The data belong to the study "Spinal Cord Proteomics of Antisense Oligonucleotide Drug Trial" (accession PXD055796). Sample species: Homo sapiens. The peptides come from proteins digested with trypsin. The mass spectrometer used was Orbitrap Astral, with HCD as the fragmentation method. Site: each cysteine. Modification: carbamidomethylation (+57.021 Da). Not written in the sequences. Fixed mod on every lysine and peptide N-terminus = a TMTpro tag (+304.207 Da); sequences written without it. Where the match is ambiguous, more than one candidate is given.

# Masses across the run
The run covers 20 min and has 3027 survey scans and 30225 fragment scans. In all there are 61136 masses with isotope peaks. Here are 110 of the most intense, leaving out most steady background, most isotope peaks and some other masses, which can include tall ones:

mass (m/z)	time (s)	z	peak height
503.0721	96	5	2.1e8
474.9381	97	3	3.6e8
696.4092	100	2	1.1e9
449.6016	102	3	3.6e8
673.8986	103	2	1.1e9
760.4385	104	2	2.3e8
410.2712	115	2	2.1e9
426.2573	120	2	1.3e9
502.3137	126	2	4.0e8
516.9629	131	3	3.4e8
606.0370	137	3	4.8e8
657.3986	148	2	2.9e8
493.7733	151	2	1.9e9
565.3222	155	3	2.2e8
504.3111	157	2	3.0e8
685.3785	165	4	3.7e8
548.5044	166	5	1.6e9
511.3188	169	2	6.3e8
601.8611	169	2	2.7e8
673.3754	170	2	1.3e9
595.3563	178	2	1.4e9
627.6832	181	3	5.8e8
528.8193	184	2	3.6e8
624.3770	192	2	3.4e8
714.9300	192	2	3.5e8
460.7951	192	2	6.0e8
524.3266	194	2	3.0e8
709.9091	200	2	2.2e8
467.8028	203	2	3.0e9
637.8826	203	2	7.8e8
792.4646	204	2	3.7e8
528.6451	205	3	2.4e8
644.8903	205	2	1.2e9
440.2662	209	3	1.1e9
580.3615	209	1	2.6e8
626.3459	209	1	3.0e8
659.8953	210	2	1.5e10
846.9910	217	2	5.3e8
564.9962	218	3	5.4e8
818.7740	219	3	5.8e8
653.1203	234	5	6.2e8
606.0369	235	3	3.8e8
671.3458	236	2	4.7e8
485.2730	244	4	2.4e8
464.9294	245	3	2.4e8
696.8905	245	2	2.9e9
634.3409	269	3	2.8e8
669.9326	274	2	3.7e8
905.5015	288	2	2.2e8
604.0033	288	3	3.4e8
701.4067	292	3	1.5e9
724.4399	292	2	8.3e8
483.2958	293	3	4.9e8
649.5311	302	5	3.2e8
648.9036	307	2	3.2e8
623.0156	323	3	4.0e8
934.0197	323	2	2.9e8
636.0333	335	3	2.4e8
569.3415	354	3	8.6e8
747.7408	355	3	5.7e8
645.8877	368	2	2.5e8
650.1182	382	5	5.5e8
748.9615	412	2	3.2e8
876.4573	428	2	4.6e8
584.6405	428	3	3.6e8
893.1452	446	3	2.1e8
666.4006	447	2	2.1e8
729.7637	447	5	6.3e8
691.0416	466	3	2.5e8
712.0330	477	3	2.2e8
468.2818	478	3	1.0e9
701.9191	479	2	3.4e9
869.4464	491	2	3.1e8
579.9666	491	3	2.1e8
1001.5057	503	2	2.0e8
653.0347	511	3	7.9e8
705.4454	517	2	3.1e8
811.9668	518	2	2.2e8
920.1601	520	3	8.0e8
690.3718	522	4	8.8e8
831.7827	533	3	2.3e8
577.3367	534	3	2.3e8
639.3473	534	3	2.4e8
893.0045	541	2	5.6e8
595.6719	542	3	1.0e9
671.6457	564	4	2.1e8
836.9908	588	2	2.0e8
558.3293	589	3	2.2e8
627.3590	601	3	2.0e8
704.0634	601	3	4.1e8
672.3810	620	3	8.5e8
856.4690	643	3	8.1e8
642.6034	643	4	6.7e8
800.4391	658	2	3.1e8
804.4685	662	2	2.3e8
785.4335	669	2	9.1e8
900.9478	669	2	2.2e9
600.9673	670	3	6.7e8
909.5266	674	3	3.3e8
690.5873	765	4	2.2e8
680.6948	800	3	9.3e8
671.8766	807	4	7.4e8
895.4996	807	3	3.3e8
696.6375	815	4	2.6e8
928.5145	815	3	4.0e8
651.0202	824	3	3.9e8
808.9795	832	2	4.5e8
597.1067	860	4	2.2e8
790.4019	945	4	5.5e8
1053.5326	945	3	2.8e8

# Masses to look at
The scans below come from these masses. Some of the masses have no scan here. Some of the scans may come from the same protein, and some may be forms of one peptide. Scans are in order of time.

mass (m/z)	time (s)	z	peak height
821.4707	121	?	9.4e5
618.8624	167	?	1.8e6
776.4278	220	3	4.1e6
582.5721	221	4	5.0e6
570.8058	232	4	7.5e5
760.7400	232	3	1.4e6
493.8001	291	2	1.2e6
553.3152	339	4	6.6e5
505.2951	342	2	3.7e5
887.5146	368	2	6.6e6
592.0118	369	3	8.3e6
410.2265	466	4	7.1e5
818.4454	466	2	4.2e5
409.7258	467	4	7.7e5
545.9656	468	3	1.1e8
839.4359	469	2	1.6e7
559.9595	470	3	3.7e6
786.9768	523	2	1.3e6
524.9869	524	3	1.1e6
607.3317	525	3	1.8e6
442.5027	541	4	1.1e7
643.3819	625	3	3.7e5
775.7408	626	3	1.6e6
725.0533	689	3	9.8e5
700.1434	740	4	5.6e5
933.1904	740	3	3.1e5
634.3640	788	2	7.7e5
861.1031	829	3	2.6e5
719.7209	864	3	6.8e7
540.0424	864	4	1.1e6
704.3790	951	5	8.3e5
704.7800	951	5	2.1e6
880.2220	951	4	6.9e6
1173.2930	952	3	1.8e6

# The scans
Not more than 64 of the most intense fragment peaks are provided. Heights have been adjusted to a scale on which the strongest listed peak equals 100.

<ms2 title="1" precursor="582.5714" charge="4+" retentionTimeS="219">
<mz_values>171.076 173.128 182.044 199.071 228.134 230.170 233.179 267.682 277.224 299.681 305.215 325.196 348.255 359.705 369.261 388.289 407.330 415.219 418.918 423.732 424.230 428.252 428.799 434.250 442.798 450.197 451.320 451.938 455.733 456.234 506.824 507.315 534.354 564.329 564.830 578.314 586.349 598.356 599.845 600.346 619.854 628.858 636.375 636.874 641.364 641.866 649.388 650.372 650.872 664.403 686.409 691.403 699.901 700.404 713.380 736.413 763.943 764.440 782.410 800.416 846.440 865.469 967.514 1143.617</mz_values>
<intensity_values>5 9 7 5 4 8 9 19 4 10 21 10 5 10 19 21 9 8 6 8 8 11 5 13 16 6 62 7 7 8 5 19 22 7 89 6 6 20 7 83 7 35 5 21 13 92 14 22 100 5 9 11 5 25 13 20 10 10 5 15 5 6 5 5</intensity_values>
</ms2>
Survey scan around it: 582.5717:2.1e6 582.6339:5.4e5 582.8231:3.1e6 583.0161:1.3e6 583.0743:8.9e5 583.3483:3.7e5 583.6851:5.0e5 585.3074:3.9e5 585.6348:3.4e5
Ranked matches: {"KFEDATVQSDM[Oxidation]K": "near certain"}
What each peak is: internal VQ 228.134; y2-64^2 267.682; y2^2 299.681; whole tag 305.215; b1^2 369.261; b2^2 442.798; y1 451.320; y5-18^2 455.733; y5-17^2 456.234; b3^2 507.315; y2-64 534.354; b4^2 564.830; precursor-17^4 578.314; y2 598.356; b5^2 600.346; b6-18^2 641.866; b6^2 650.872; b7-18^2 691.403; b7^2 700.404; y3 713.380; y4-64 736.413; b8^2 764.440; y4-18 782.410; y4 800.416; b10^2 865.469

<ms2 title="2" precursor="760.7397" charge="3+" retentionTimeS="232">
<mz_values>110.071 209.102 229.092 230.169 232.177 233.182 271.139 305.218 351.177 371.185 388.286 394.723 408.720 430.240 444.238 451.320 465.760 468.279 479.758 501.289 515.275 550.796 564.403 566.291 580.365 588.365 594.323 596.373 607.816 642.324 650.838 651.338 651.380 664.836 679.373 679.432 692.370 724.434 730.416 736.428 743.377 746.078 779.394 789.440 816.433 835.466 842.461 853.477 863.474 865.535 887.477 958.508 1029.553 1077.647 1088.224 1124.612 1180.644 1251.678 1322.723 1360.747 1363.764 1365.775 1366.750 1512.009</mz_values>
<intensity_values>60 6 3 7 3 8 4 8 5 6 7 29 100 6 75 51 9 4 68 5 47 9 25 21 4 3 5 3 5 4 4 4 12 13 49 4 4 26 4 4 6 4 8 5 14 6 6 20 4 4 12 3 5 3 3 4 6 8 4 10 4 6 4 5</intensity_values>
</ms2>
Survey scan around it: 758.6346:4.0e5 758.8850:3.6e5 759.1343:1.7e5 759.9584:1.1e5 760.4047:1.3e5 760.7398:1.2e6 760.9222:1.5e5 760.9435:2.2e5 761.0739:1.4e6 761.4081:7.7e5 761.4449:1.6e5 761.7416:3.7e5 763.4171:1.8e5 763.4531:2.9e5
Ranked matches: {"TCLHAAAAGGNVECIK": "near certain"}
What each peak is: immonium H 110.071; internal HA 209.102; internal GGN 229.092; internal GNV 271.139; internal HAAA 351.177; b4^2 408.720; b5^2 444.238; y1 451.320; b6^2 479.758; b7^2 515.275; b8^2 550.796; y2 564.403; b2 566.291; b10^2 607.816; a3 651.380; b11^2 664.836; b3 679.373; y3 724.434; b4 816.433; y4-18 835.466; y4 853.477; b5 887.477; b6 958.508; b7 1029.553; y8 1180.644; y9 1251.678

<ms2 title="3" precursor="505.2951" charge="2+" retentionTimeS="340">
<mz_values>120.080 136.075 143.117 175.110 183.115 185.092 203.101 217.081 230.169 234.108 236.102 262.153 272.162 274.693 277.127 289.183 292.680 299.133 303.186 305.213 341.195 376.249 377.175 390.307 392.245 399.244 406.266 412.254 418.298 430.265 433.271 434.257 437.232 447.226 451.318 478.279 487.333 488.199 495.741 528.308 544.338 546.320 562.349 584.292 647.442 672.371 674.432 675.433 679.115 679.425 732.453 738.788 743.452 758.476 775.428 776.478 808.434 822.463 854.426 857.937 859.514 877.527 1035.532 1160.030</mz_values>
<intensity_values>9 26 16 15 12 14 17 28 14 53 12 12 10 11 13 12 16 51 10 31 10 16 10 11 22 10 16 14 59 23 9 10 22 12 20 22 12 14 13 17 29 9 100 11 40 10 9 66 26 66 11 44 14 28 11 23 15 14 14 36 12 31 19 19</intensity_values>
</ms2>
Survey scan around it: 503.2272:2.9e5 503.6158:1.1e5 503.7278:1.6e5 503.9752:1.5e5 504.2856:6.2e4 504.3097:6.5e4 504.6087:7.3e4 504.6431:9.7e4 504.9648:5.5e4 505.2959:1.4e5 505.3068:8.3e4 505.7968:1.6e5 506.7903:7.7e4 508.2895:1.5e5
Ranked matches: {"LSGLTTN": "very likely"}
What each peak is: y2-17 217.081; y2 234.108; whole tag 305.213; b1 418.298; b3-18 544.338; b3 562.349; a4 647.442; b4 675.433; b5-18 758.476; b5 776.478; b6-18 859.514; b6 877.527

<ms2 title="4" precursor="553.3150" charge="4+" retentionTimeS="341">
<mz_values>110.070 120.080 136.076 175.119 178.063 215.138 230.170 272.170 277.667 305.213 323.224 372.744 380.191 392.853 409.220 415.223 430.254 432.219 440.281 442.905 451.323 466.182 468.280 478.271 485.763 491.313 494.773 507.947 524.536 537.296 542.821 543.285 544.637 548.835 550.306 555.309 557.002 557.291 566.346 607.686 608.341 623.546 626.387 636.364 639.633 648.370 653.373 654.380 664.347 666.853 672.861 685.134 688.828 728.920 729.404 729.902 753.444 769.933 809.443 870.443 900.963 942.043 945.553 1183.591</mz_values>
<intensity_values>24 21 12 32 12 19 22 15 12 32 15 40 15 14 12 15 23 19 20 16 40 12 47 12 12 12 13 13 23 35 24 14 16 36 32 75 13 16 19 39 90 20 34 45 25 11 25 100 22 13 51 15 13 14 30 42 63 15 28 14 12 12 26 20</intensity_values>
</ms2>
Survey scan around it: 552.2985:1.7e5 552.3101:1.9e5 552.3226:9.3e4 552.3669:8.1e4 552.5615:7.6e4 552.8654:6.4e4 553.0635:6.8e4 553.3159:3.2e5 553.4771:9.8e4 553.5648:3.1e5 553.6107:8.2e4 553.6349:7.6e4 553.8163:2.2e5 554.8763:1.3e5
Ranked matches: {"YSVVLELNEDHRK": "near certain"}
What each peak is: immonium H 110.070; immonium Y 136.076; whole tag 305.213; y3^2 372.744; y4^2 430.254; a1 440.281; y1 451.323; b1 468.280; y5^2 494.773; b2-18 537.296; y6-17^2 543.285; b2 555.309; y7^2 608.341; a3 626.387; b3-18 636.364; b3 654.380; y8-17^2 664.347; y8^2 672.861; y9^2 729.404; y9^2 isotope 729.902; b4 753.444; y10-18^2 769.933

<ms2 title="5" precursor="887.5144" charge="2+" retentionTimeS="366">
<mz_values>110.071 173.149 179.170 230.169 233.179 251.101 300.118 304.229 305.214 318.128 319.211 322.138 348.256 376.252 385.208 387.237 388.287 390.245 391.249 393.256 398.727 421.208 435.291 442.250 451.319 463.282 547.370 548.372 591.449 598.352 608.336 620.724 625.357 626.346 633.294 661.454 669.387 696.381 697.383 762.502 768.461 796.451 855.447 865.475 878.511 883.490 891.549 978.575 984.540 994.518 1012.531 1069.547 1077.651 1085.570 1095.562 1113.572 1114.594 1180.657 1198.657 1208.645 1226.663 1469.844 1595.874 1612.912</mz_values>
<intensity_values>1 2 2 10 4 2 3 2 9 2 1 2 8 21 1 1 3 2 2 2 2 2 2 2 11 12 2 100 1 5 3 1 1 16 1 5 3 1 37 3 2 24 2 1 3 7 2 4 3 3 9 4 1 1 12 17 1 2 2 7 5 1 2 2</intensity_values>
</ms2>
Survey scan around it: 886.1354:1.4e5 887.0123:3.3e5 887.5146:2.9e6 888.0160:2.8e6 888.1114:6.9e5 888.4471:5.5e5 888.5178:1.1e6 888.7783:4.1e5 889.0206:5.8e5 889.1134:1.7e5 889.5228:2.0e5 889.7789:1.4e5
Ranked matches: {"ASYAVSETIPK": "near certain"}
What each peak is: internal SY 251.101; internal SET-18 300.118; whole tag 305.214; internal SET 318.128; internal SYA 322.138; a1 348.256; b1 376.252; internal SYAV 421.208; a2 435.291; y1 451.319; b2 463.282; y2 548.372; a3 598.352; b3-18 608.336; b3 626.346; y3 661.454; a4 669.387; b4 697.383; y4 762.502; a5 768.461; b5 796.451; b6-18 865.475; precursor-18^2 878.511; b6 883.490; y5 891.549; y6 978.575; b7-18 994.518; b7 1012.531; y7 1077.651; b8-18 1095.562; b8 1113.572; a9 1198.657; b9-18 1208.645; b9 1226.663

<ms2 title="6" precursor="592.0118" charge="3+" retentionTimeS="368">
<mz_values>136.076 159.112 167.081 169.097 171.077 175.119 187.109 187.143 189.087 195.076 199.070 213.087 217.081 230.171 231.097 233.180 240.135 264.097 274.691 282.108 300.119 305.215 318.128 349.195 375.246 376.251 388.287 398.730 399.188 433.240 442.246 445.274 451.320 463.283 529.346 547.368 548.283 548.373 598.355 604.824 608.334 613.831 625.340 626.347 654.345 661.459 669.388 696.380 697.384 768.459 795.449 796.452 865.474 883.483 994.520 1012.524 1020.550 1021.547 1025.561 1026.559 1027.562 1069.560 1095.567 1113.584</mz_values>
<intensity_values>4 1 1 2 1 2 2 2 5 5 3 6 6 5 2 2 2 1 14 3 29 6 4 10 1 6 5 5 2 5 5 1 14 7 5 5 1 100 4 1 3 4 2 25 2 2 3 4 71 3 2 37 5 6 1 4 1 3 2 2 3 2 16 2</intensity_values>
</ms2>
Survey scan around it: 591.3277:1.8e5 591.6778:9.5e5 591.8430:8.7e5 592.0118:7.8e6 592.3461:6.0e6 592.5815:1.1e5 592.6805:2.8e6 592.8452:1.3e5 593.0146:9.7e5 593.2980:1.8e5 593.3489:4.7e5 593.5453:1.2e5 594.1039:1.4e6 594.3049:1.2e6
The same neutral mass as scan 5, in a different charge state and at about the same time. Recurring here: scan 5's b4, b5, b6, b7, b8, y1, y2 and y3.
Ranked matches: {"ASYAVSETIPK": "near certain"}
What each peak is: immonium Y 136.076; internal VS-28 159.112; internal VS-18 169.097; internal VS 187.109; internal SE-28 189.087; internal SE-18 199.070; internal ET-18 213.087; internal SE 217.081; internal ET 231.097; y2^2 274.691; internal SET-18 300.119; whole tag 305.215; internal SET 318.128; b1 376.251; b2-18 445.274; y1 451.320; b2 463.283; y2 548.373; a3 598.355; b3-18 608.334; b3 626.347; y3 661.459; a4 669.388; b4 697.384; a5 768.459; b5 796.452; b6-18 865.474; b6 883.483; b7-18 994.520; b7 1012.524; b8-18 1095.567; b8 1113.584

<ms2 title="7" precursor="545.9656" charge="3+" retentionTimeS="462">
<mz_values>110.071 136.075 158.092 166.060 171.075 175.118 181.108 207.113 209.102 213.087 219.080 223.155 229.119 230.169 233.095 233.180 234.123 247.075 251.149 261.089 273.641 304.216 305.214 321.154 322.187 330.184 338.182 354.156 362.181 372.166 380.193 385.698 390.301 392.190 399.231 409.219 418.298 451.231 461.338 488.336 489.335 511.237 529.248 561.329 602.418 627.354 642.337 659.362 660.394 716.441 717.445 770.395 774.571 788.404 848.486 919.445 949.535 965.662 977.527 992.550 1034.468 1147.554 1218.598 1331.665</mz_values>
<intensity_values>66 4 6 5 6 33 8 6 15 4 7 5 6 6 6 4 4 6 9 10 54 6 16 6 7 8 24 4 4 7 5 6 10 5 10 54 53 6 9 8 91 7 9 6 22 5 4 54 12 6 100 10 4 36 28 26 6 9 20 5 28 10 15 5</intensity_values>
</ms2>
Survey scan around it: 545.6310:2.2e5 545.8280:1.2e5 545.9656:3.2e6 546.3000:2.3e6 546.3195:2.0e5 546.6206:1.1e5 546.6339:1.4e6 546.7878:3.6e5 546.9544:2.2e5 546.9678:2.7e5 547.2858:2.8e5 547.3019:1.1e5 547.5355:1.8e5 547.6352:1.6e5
Ranked matches: {"LALDMEIHAYR": "near certain"}
What each peak is: immonium H 110.071; immonium Y 136.075; y1-17 158.092; y1 175.118; internal HA-28 181.108; internal HA 209.102; internal DM-28 219.080; internal IH-28 223.155; internal LD 229.119; internal ME-28 233.095; internal DM 247.075; internal IH 251.149; internal ME 261.089; y4^2 273.641; whole tag 305.214; y2-17 321.154; internal IHA 322.187; y5^2 330.184; y2 338.182; internal EIH-18 362.181; internal HAY 372.166; internal EIH 380.193; y6-18^2 385.698; a1 390.301; y3-17 392.190; y3 409.219; b1 418.298; internal EIHA 451.231; a2 461.338; b2 489.335; y4-17 529.248; b3 602.418; y5-17 642.337; y5 659.362; b4 717.445; y6-18 770.395; y6 788.404; b5 848.486; y7 919.445; a6 949.535; b6 977.527; y8 1034.468; y9 1147.554; y10 1218.598

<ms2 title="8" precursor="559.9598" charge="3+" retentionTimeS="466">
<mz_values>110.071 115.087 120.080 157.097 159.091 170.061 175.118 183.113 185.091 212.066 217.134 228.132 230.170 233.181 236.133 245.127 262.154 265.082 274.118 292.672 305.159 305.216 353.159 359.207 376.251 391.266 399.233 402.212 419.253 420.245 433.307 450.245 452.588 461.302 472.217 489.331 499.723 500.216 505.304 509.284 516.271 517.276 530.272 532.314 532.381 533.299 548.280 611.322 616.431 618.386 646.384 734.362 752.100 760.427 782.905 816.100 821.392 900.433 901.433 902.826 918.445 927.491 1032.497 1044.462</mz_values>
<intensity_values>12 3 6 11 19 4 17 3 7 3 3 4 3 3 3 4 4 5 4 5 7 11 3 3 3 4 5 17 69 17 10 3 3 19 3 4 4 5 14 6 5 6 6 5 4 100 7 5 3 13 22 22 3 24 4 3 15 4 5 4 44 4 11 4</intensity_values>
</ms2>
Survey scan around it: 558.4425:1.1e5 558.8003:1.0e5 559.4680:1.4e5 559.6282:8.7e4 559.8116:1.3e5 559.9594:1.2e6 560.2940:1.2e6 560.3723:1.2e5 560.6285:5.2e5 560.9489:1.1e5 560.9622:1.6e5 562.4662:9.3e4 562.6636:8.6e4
Ranked matches: {"NNLNPSWEPFR": "near certain"}
What each peak is: immonium F 120.080; internal PS-28 157.097; immonium W 159.091; y1 175.118; internal PS 185.091; internal PF-28 217.134; internal NL 228.132; internal PF 245.127; internal SW 274.118; y2-17 305.159; whole tag 305.216; a1 391.266; y3-17 402.212; b1 419.253; internal PSWE 500.216; a2 505.304; b2-17 516.271; y4-18 530.272; b2 533.299; y4 548.280; a3 618.386; b3 646.384; y5 734.362; b4 760.427; y6 821.392; y7-18 900.433; y7 918.445; b6-17 927.491; y8 1032.497

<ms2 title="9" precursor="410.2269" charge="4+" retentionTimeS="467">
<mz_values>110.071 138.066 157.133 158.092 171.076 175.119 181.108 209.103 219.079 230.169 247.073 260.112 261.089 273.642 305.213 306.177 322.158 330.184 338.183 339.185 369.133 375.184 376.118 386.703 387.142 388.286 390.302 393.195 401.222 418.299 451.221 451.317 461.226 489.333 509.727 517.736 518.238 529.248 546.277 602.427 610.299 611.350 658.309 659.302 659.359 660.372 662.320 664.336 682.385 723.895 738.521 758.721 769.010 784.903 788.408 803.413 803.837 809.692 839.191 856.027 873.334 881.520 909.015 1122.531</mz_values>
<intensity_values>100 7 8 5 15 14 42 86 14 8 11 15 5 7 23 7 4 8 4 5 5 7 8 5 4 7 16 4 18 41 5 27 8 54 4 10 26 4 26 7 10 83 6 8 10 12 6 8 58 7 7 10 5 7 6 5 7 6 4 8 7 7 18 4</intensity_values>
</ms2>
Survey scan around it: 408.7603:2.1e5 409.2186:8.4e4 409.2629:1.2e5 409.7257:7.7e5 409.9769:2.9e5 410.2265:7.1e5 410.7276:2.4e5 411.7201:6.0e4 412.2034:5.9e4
Ranked matches: {"LALDMEIHAYR with an M+2 precursor": "near certain"}
What each peak is: immonium H 110.071; y1-17 158.092; y1 175.119; y4^2 273.642; whole tag 305.213; y5^2 330.184; y2 338.183; internal DME 376.118; a1 390.302; b1 418.299; y7-18^2 451.221; b2 489.333; y8^2 517.736; y8^2 isotope 518.238; y4-17 529.248; y4 546.277; y5 659.359; y6 788.408

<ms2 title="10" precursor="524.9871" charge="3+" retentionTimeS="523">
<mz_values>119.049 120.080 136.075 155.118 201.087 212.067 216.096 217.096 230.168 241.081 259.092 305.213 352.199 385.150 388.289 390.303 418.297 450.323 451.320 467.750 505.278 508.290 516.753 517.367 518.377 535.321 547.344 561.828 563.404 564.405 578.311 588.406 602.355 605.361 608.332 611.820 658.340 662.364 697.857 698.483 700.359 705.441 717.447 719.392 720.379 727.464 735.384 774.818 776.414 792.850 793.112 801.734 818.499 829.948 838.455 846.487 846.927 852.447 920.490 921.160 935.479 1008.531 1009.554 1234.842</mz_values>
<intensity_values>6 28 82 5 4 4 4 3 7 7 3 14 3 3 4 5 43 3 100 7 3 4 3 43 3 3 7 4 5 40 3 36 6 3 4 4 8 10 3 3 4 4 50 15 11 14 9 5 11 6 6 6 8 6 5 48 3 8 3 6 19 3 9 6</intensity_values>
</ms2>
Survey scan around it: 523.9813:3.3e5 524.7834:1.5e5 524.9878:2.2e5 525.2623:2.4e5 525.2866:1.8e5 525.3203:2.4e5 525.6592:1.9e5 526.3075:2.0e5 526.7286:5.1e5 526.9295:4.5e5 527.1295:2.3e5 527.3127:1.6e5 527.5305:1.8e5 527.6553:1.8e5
Ranked matches: {"LVAEEYLK": "near certain"}
What each peak is: immonium Y 136.075; internal AE 201.087; internal EE-18 241.081; internal EE 259.092; whole tag 305.213; a1 390.303; b1 418.297; y1 451.320; b2 517.367; y2 564.405; b3 588.406; b4 717.447; y3 727.464; a5 818.499; b5 846.487; b6 1009.554

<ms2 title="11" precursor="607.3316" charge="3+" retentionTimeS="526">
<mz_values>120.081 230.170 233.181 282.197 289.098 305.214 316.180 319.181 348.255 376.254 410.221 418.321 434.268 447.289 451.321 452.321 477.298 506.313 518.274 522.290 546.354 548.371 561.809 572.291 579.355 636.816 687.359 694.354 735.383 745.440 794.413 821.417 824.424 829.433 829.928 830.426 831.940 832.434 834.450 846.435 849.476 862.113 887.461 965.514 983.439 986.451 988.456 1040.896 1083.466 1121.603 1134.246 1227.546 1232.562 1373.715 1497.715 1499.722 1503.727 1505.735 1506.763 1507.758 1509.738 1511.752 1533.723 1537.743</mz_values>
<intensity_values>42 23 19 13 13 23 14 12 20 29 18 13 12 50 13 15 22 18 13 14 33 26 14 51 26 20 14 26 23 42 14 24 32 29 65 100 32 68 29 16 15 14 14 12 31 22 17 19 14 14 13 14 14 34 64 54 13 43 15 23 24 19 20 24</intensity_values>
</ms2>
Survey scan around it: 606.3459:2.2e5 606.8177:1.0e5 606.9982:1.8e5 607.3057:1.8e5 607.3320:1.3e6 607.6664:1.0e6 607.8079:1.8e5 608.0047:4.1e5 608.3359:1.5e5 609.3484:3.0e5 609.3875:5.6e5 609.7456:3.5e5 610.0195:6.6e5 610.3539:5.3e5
Ranked matches: {"AAEM[Oxidation]EPPPEPK": "likely"}
What each peak is: whole tag 305.214; a1 348.255; b1 376.254; b2 447.289; y1 451.321; y2 548.371; y9^2 687.359; y9 1373.715

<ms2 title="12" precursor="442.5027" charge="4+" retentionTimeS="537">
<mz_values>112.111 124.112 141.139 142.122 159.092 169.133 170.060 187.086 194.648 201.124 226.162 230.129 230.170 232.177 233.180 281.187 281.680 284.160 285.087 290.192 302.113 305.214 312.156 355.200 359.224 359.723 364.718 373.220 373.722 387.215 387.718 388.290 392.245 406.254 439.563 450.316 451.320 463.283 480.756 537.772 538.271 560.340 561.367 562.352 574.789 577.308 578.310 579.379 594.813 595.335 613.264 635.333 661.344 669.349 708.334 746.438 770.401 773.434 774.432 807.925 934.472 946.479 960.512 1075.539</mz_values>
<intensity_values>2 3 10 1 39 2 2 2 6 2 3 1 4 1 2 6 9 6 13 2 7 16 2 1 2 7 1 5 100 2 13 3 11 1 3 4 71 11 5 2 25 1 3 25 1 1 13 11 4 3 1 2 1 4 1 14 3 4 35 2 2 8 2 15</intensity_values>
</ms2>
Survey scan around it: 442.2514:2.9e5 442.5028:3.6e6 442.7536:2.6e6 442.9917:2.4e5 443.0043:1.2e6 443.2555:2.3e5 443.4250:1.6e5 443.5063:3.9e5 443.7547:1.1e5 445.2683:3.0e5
Ranked matches: {"SFSFSTNLQK": "toss-up"}
What each peak is: y1^2 226.162; y2-17^2 281.680; y2^2 290.192; whole tag 305.214; b1 392.245; y1 451.320; y2-18 561.367; y2-17 562.352; y2 579.379; b7 1075.539

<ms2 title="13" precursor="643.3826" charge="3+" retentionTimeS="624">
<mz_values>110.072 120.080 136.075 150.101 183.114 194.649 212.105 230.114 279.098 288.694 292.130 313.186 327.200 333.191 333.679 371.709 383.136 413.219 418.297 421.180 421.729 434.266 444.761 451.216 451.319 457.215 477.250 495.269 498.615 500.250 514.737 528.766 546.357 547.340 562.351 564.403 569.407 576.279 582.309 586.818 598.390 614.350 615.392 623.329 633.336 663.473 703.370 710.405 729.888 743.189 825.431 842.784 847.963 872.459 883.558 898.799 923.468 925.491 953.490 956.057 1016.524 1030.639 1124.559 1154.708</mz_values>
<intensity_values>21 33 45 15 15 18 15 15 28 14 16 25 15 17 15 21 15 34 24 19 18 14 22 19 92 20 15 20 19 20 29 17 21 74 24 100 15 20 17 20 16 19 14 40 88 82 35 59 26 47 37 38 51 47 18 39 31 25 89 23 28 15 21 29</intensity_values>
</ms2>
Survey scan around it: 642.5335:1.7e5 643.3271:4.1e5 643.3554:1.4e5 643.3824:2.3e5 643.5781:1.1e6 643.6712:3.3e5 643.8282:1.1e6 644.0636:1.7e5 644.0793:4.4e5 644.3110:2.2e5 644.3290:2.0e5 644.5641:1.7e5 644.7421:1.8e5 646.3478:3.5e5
Ranked matches: {"EIYN[Deamidated]QVNVVLK": "near certain"}
What each peak is: immonium Y 136.075; internal VNV 313.186; y1 451.319; b2 547.340; y2 564.403; y3 663.473; b3 710.405; b4 825.431; a5 925.491; b5 953.490

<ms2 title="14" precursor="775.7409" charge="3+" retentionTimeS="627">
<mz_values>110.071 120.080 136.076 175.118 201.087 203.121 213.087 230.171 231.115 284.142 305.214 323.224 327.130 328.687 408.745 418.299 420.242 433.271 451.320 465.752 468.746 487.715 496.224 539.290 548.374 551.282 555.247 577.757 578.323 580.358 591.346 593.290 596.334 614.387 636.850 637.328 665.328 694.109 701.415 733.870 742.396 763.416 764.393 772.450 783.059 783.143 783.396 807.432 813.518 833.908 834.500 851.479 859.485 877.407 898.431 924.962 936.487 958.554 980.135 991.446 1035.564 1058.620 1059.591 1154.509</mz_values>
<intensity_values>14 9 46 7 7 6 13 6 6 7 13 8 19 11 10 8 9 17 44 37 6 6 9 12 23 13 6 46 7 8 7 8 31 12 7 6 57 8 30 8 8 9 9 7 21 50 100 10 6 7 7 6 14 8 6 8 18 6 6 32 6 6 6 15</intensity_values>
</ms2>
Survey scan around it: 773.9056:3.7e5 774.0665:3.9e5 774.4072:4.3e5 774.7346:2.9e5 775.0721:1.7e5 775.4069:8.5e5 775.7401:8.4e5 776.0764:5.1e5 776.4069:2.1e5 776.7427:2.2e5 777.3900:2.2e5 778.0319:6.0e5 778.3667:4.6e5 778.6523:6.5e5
Ranked matches: {"DMNPDNYLVVSASYK with an M+1 precursor": "near certain"}
What each peak is: immonium Y 136.076; whole tag 305.214; internal NPD 327.130; b1 420.242; y1 451.320; b2 551.282; y2 614.387; a3 637.328; b3 665.328; y3 701.415; y4 772.450; y5 859.485; b5 877.407; y6 958.554; b6 991.446; b7 1154.509

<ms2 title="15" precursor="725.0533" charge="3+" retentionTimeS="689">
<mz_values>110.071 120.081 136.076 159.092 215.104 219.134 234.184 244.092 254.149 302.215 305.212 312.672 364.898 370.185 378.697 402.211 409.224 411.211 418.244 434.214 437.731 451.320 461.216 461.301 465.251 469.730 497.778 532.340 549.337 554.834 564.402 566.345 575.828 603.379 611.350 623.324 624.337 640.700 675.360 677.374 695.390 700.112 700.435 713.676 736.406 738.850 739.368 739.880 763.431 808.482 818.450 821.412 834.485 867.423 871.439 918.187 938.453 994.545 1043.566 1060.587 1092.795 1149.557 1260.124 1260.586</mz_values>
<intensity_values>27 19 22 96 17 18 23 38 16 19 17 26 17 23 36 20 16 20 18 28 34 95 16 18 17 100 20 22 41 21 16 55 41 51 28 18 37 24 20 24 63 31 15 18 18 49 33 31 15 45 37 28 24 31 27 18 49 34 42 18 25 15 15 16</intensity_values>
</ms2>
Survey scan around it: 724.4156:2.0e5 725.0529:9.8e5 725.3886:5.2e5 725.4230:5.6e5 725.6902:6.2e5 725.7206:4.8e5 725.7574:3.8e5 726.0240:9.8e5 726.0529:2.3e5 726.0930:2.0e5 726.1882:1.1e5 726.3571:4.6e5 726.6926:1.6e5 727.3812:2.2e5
Ranked matches: {"TAM[Oxidation]DQALQWLEDK": "near certain"}
What each peak is: immonium W 159.092; whole tag 305.212; y1 451.320; y5^2 497.778; y2 566.345; b3 624.337; b4-64 675.360; y3-18 677.374; y3 695.390; b4 739.368; y4 808.482; b5 867.423; b6 938.453; y5 994.545

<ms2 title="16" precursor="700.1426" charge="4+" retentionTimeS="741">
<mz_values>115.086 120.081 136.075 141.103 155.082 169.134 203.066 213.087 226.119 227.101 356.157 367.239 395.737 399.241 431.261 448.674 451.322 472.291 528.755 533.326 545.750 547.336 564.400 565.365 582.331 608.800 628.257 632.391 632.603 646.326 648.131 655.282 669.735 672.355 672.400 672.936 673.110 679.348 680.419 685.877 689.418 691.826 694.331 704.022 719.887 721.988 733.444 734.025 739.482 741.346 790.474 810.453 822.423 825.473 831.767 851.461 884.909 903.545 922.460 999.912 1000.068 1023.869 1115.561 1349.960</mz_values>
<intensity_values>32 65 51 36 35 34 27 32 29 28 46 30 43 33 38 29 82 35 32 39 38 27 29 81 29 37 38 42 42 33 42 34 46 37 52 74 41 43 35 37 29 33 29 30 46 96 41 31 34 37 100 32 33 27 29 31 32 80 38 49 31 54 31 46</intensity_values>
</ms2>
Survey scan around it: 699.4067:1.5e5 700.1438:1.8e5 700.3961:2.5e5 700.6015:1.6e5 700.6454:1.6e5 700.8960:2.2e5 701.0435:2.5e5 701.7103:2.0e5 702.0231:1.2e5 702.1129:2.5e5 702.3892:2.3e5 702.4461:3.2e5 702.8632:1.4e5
Ranked matches: {"LDVTLGPVPEIGGSEAPAPQNK": "very likely"}
What each peak is: y4^2 395.737; y5^2 431.261; y1 451.322; b2 533.326; y2 565.365; b3 632.391; b4 733.444; y4 790.474; b6 903.545

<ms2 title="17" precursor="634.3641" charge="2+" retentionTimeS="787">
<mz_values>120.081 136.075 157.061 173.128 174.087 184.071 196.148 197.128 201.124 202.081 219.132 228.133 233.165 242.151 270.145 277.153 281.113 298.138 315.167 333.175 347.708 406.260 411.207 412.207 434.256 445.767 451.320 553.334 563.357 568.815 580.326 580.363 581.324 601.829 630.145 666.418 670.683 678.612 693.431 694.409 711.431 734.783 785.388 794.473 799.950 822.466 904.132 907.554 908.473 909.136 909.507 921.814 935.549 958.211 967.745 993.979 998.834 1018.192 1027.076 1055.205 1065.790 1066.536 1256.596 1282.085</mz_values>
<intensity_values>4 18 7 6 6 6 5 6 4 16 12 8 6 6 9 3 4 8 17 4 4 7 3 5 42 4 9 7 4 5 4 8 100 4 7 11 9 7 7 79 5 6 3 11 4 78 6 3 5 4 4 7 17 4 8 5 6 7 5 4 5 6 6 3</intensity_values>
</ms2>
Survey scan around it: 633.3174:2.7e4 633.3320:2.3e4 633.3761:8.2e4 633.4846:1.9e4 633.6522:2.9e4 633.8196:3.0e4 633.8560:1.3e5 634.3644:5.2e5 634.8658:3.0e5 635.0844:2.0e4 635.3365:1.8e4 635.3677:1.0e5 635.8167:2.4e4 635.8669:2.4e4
Ranked matches: {"EFLQINSL": "near certain"}
What each peak is: immonium F 120.081; internal NS-28 174.087; internal NS-18 184.071; y2-18 201.124; internal NS 202.081; y2 219.132; internal IN 228.133; internal LQ 242.151; y3-18 315.167; y3 333.175; a1 406.260; b1 434.256; a2 553.334; b2 581.324; a3 666.418; b3 694.409; a4 794.473; b4 822.466; a5 907.554; b5 935.549

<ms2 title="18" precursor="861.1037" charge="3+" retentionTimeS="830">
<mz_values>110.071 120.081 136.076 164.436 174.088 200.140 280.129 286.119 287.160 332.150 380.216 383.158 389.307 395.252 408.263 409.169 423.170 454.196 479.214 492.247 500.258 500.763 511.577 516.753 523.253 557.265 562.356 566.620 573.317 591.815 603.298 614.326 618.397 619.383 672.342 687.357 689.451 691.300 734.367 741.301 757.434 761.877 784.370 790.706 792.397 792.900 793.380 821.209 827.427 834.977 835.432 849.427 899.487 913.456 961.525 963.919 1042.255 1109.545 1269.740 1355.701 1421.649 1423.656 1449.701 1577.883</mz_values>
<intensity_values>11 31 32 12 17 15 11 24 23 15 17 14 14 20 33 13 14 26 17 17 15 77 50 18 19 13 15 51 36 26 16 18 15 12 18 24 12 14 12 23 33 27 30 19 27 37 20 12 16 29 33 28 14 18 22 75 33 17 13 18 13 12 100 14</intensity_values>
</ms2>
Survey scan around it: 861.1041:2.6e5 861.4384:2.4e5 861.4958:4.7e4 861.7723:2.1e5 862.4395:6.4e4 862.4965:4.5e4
Ranked matches: {"MHIAQDINQDNLQLFLNSY": "near certain"}
What each peak is: immonium H 110.071; immonium F 120.081; immonium Y 136.076; b2^2 287.160; y3 383.158; a1 408.263; y4-17 479.214; b6-17^2 492.247; b6^2 500.763; b2 573.317; b8^2 614.326; b4 757.434; b11-17^2 784.370; b11^2 792.900; b12^2 849.427; b13^2 913.456; b9 1355.701

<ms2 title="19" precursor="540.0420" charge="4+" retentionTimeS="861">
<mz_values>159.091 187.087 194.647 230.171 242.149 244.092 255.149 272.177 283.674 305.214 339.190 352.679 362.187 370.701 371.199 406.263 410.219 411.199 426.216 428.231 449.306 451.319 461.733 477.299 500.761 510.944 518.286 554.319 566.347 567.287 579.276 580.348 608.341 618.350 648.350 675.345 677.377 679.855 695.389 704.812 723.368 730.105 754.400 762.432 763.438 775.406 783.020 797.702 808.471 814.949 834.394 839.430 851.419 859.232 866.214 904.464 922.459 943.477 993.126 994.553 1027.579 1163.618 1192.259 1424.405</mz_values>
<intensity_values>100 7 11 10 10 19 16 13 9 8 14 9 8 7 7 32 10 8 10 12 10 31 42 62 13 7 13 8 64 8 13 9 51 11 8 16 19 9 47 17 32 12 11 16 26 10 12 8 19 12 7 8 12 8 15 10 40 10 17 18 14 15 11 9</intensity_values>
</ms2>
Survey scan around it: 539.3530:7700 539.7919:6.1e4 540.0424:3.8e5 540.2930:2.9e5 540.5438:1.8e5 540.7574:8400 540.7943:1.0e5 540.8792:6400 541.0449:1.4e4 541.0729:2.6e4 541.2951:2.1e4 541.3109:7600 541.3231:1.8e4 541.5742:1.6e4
Compared with scan 15, this peptide measures about 16.00 Da lighter. Shared peaks include that scan's y1, y2, y3, y4 and y5. Shifted by that mass: scan 15's b3 to 608.341, b4 to 723.368, b5 to 851.419, b6 to 922.459.
Ranked matches: {"TAMDQALQWLEDK": "near certain"}
What each peak is: immonium W 159.091; internal LQ 242.149; internal DQ 244.092; y2^2 283.674; whole tag 305.214; y3-18^2 339.190; b1 406.263; internal LQW 428.231; a2 449.306; y1 451.319; b2 477.299; y2 566.347; a3 580.348; b3 608.341; y7^2 618.350; y3-18 677.377; y3 695.389; b4 723.368; y10^2 775.406; y4 808.471; b5-17 834.394; b5 851.419; b6-18 904.464; b6 922.459; y5 994.553; b8 1163.618

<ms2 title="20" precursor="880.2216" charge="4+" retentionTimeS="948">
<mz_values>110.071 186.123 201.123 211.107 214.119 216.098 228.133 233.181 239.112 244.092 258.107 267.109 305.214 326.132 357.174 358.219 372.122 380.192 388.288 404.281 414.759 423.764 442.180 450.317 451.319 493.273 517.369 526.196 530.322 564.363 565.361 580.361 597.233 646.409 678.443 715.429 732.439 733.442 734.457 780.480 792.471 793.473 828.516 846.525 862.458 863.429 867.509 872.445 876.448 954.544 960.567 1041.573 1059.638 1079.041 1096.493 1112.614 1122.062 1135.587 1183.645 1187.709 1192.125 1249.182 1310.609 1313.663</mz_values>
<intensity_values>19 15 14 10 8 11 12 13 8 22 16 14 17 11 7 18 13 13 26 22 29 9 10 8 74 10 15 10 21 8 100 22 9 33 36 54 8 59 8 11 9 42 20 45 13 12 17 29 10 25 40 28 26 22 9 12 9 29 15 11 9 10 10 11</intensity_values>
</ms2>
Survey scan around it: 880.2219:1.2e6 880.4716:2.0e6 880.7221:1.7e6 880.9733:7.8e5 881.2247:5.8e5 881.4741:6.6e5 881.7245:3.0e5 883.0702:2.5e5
Ranked matches: {"VLESINVQMDENTLHEILNEVDLNK": "near certain"}
What each peak is: immonium H 110.071; internal NV-28 186.123; internal SI 201.123; internal NV 214.119; internal NT 216.098; internal IN 228.133; internal HE-28 239.112; internal EN 244.092; internal HE 267.109; whole tag 305.214; internal LNE 357.174; internal LHE 380.192; b1 404.281; y1 451.319; internal LHEI 493.273; b2 517.369; y2 565.361; b3 646.409; y3 678.443; b4-18 715.429; b4 733.442; y4 793.473; b5-18 828.516; b5 846.525; b6 960.567; b7 1059.638; b16^2 1079.041; b17^2 1135.587; b18^2 1192.125; b20^2 1313.663

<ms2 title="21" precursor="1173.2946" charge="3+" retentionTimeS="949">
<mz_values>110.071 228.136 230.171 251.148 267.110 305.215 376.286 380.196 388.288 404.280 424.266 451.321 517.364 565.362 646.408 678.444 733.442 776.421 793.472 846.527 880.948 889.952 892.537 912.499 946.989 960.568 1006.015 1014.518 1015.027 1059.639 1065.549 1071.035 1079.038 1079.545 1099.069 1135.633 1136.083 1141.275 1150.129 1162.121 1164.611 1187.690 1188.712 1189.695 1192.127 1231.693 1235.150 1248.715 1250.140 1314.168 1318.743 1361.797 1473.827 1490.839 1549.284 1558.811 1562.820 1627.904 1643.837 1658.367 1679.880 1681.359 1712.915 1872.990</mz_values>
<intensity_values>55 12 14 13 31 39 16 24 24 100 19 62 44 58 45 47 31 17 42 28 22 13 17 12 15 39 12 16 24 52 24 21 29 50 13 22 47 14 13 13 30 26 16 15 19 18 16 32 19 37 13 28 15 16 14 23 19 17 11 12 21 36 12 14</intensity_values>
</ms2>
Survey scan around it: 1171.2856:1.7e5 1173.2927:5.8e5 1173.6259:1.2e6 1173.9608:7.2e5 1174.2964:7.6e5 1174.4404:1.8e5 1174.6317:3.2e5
The same neutral mass as scan 20, in a different charge state and at about the same time. Shared peaks include scan 20's b6, b7, b16^2, b18^2, y1, y2, y3 and y4.
Ranked matches: {"VLESINVQMDENTLHEILNEVDLNK": "near certain"}
What each peak is: immonium H 110.071; internal IN 228.136; internal LH 251.148; internal HE 267.110; whole tag 305.215; a1 376.286; internal LHE 380.196; b1 404.280; y1 451.321; b2 517.364; y2 565.362; b3 646.408; y3 678.444; b4 733.442; y4 793.472; b5 846.527; y5 892.537; y13-18^2 912.499; b6 960.568; b15-17^2 1006.015; b15^2 1014.518; b15^2 isotope 1015.027; b7 1059.639; b16^2 1079.038; b16^2 isotope 1079.545; y7 1135.633; b8 1187.690; b18^2 1192.127; y8-17 1231.693; y8 1248.715; b9 1318.743; y9 1361.797; y10-17 1473.827; y10 1490.839; y24-17^2 1549.284; b11 1562.820; y11 1627.904; b14-18 1872.990

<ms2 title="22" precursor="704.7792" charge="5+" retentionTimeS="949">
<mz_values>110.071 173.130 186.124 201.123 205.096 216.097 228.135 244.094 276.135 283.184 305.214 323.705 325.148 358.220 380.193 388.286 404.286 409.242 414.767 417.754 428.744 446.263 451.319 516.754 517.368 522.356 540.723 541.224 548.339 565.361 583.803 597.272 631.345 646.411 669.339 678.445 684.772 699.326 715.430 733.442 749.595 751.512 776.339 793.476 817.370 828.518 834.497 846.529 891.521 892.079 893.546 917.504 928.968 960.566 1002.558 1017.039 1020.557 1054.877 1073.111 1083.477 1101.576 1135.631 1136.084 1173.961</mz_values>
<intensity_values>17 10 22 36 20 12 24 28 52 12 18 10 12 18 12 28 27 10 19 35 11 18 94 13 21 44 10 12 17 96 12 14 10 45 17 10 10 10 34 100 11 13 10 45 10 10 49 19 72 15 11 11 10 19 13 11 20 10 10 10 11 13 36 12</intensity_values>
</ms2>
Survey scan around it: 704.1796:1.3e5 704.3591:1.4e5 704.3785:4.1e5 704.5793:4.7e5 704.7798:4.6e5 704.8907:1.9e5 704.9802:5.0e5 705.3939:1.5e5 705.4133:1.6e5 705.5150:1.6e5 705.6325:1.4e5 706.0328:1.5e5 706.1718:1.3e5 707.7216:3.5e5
Ranked matches: {"VLESINVQMDENTLHEILNEVDLNK with an M+2 precursor": "very likely"}
What each peak is: immonium H 110.071; y2^2 283.184; whole tag 305.214; internal LHE 380.193; b1 404.286; y1 451.319; b2 517.368; y2-17 548.339; y2 565.361; b3 646.411; y3 678.445; b4-18 715.430; b4 733.442; y4 793.476; b5-18 828.518; b5 846.529; b6 960.566; y7 1135.631

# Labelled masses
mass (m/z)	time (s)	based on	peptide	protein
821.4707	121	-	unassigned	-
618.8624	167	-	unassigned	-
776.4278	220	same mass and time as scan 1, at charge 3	KFEDATVQSDM[Oxidation]K	HSPA2
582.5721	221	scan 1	KFEDATVQSDM[Oxidation]K	HSPA2
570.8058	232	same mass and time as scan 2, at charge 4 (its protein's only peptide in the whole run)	TCLHAAAAGGNVECIK	ANKRD44 (rests on one peptide)
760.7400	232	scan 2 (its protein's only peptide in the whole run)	TCLHAAAAGGNVECIK	ANKRD44 (rests on one peptide)
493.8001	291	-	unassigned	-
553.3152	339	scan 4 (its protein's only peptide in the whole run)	YSVVLELNEDHRK	LARP6 (rests on one peptide)
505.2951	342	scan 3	LSGLTTN	NDRG3
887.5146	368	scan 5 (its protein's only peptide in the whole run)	ASYAVSETIPK	XPNPEP1 (rests on one peptide)
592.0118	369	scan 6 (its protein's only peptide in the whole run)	ASYAVSETIPK	XPNPEP1 (rests on one peptide)
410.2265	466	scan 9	LALDMEIHAYR with an M+2 precursor	LMNA
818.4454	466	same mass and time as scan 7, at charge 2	LALDMEIHAYR	LMNA
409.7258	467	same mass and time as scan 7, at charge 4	LALDMEIHAYR	LMNA
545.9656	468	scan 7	LALDMEIHAYR	LMNA
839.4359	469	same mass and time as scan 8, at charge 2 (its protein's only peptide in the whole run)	NNLNPSWEPFR	CPNE6 (rests on one peptide)
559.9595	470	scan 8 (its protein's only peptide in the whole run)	NNLNPSWEPFR	CPNE6 (rests on one peptide)
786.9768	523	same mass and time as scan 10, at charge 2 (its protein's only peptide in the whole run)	LVAEEYLK	PSD3 (rests on one peptide)
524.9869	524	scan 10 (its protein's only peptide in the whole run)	LVAEEYLK	PSD3 (rests on one peptide)
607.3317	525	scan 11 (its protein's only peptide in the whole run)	AAEM[Oxidation]EPPPEPK (uncertain)	NPIPB11 (or a close relative), if the peptide is right (rests on one peptide)
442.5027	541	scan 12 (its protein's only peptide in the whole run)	SFSFSTNLQK (uncertain)	IFNA16, if the peptide is right (rests on one peptide)
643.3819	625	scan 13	EIYN[Deamidated]QVNVVLK	CYRIB
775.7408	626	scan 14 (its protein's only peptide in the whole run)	DMNPDNYLVVSASYK with an M+1 precursor	GAS2 (rests on one peptide)
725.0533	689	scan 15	TAM[Oxidation]DQALQWLEDK	GSTT2B (or a close relative)
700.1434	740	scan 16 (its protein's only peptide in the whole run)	LDVTLGPVPEIGGSEAPAPQNK	EBNA1BP2 (rests on one peptide)
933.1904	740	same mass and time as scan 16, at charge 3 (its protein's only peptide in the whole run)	LDVTLGPVPEIGGSEAPAPQNK	EBNA1BP2 (rests on one peptide)
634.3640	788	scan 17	EFLQINSL	GSTT2B (or a close relative)
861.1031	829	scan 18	MHIAQDINQDNLQLFLNSY	NDRG3
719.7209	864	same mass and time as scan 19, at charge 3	TAMDQALQWLEDK	GSTT2B (or a close relative)
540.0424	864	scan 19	TAMDQALQWLEDK	GSTT2B (or a close relative)
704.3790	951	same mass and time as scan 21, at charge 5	VLESINVQMDENTLHEILNEVDLNK	GPD2
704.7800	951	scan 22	VLESINVQMDENTLHEILNEVDLNK with an M+2 precursor	GPD2
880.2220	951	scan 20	VLESINVQMDENTLHEILNEVDLNK	GPD2
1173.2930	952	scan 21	VLESINVQMDENTLHEILNEVDLNK	GPD2

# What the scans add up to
- Scans 3 and 18: 2 peptides of Protein NDRG3 (NDRG3, Q9UGV2). These scans cover residues 178-184 and 211-229 of its 375 residues.
- Scans 15, 17 and 19: 2 peptides of Glutathione S-transferase theta-2B (GSTT2B, P0CG30). These scans cover residues 44-51 and 137-149 of its 244 residues. Each could also come from a close relative.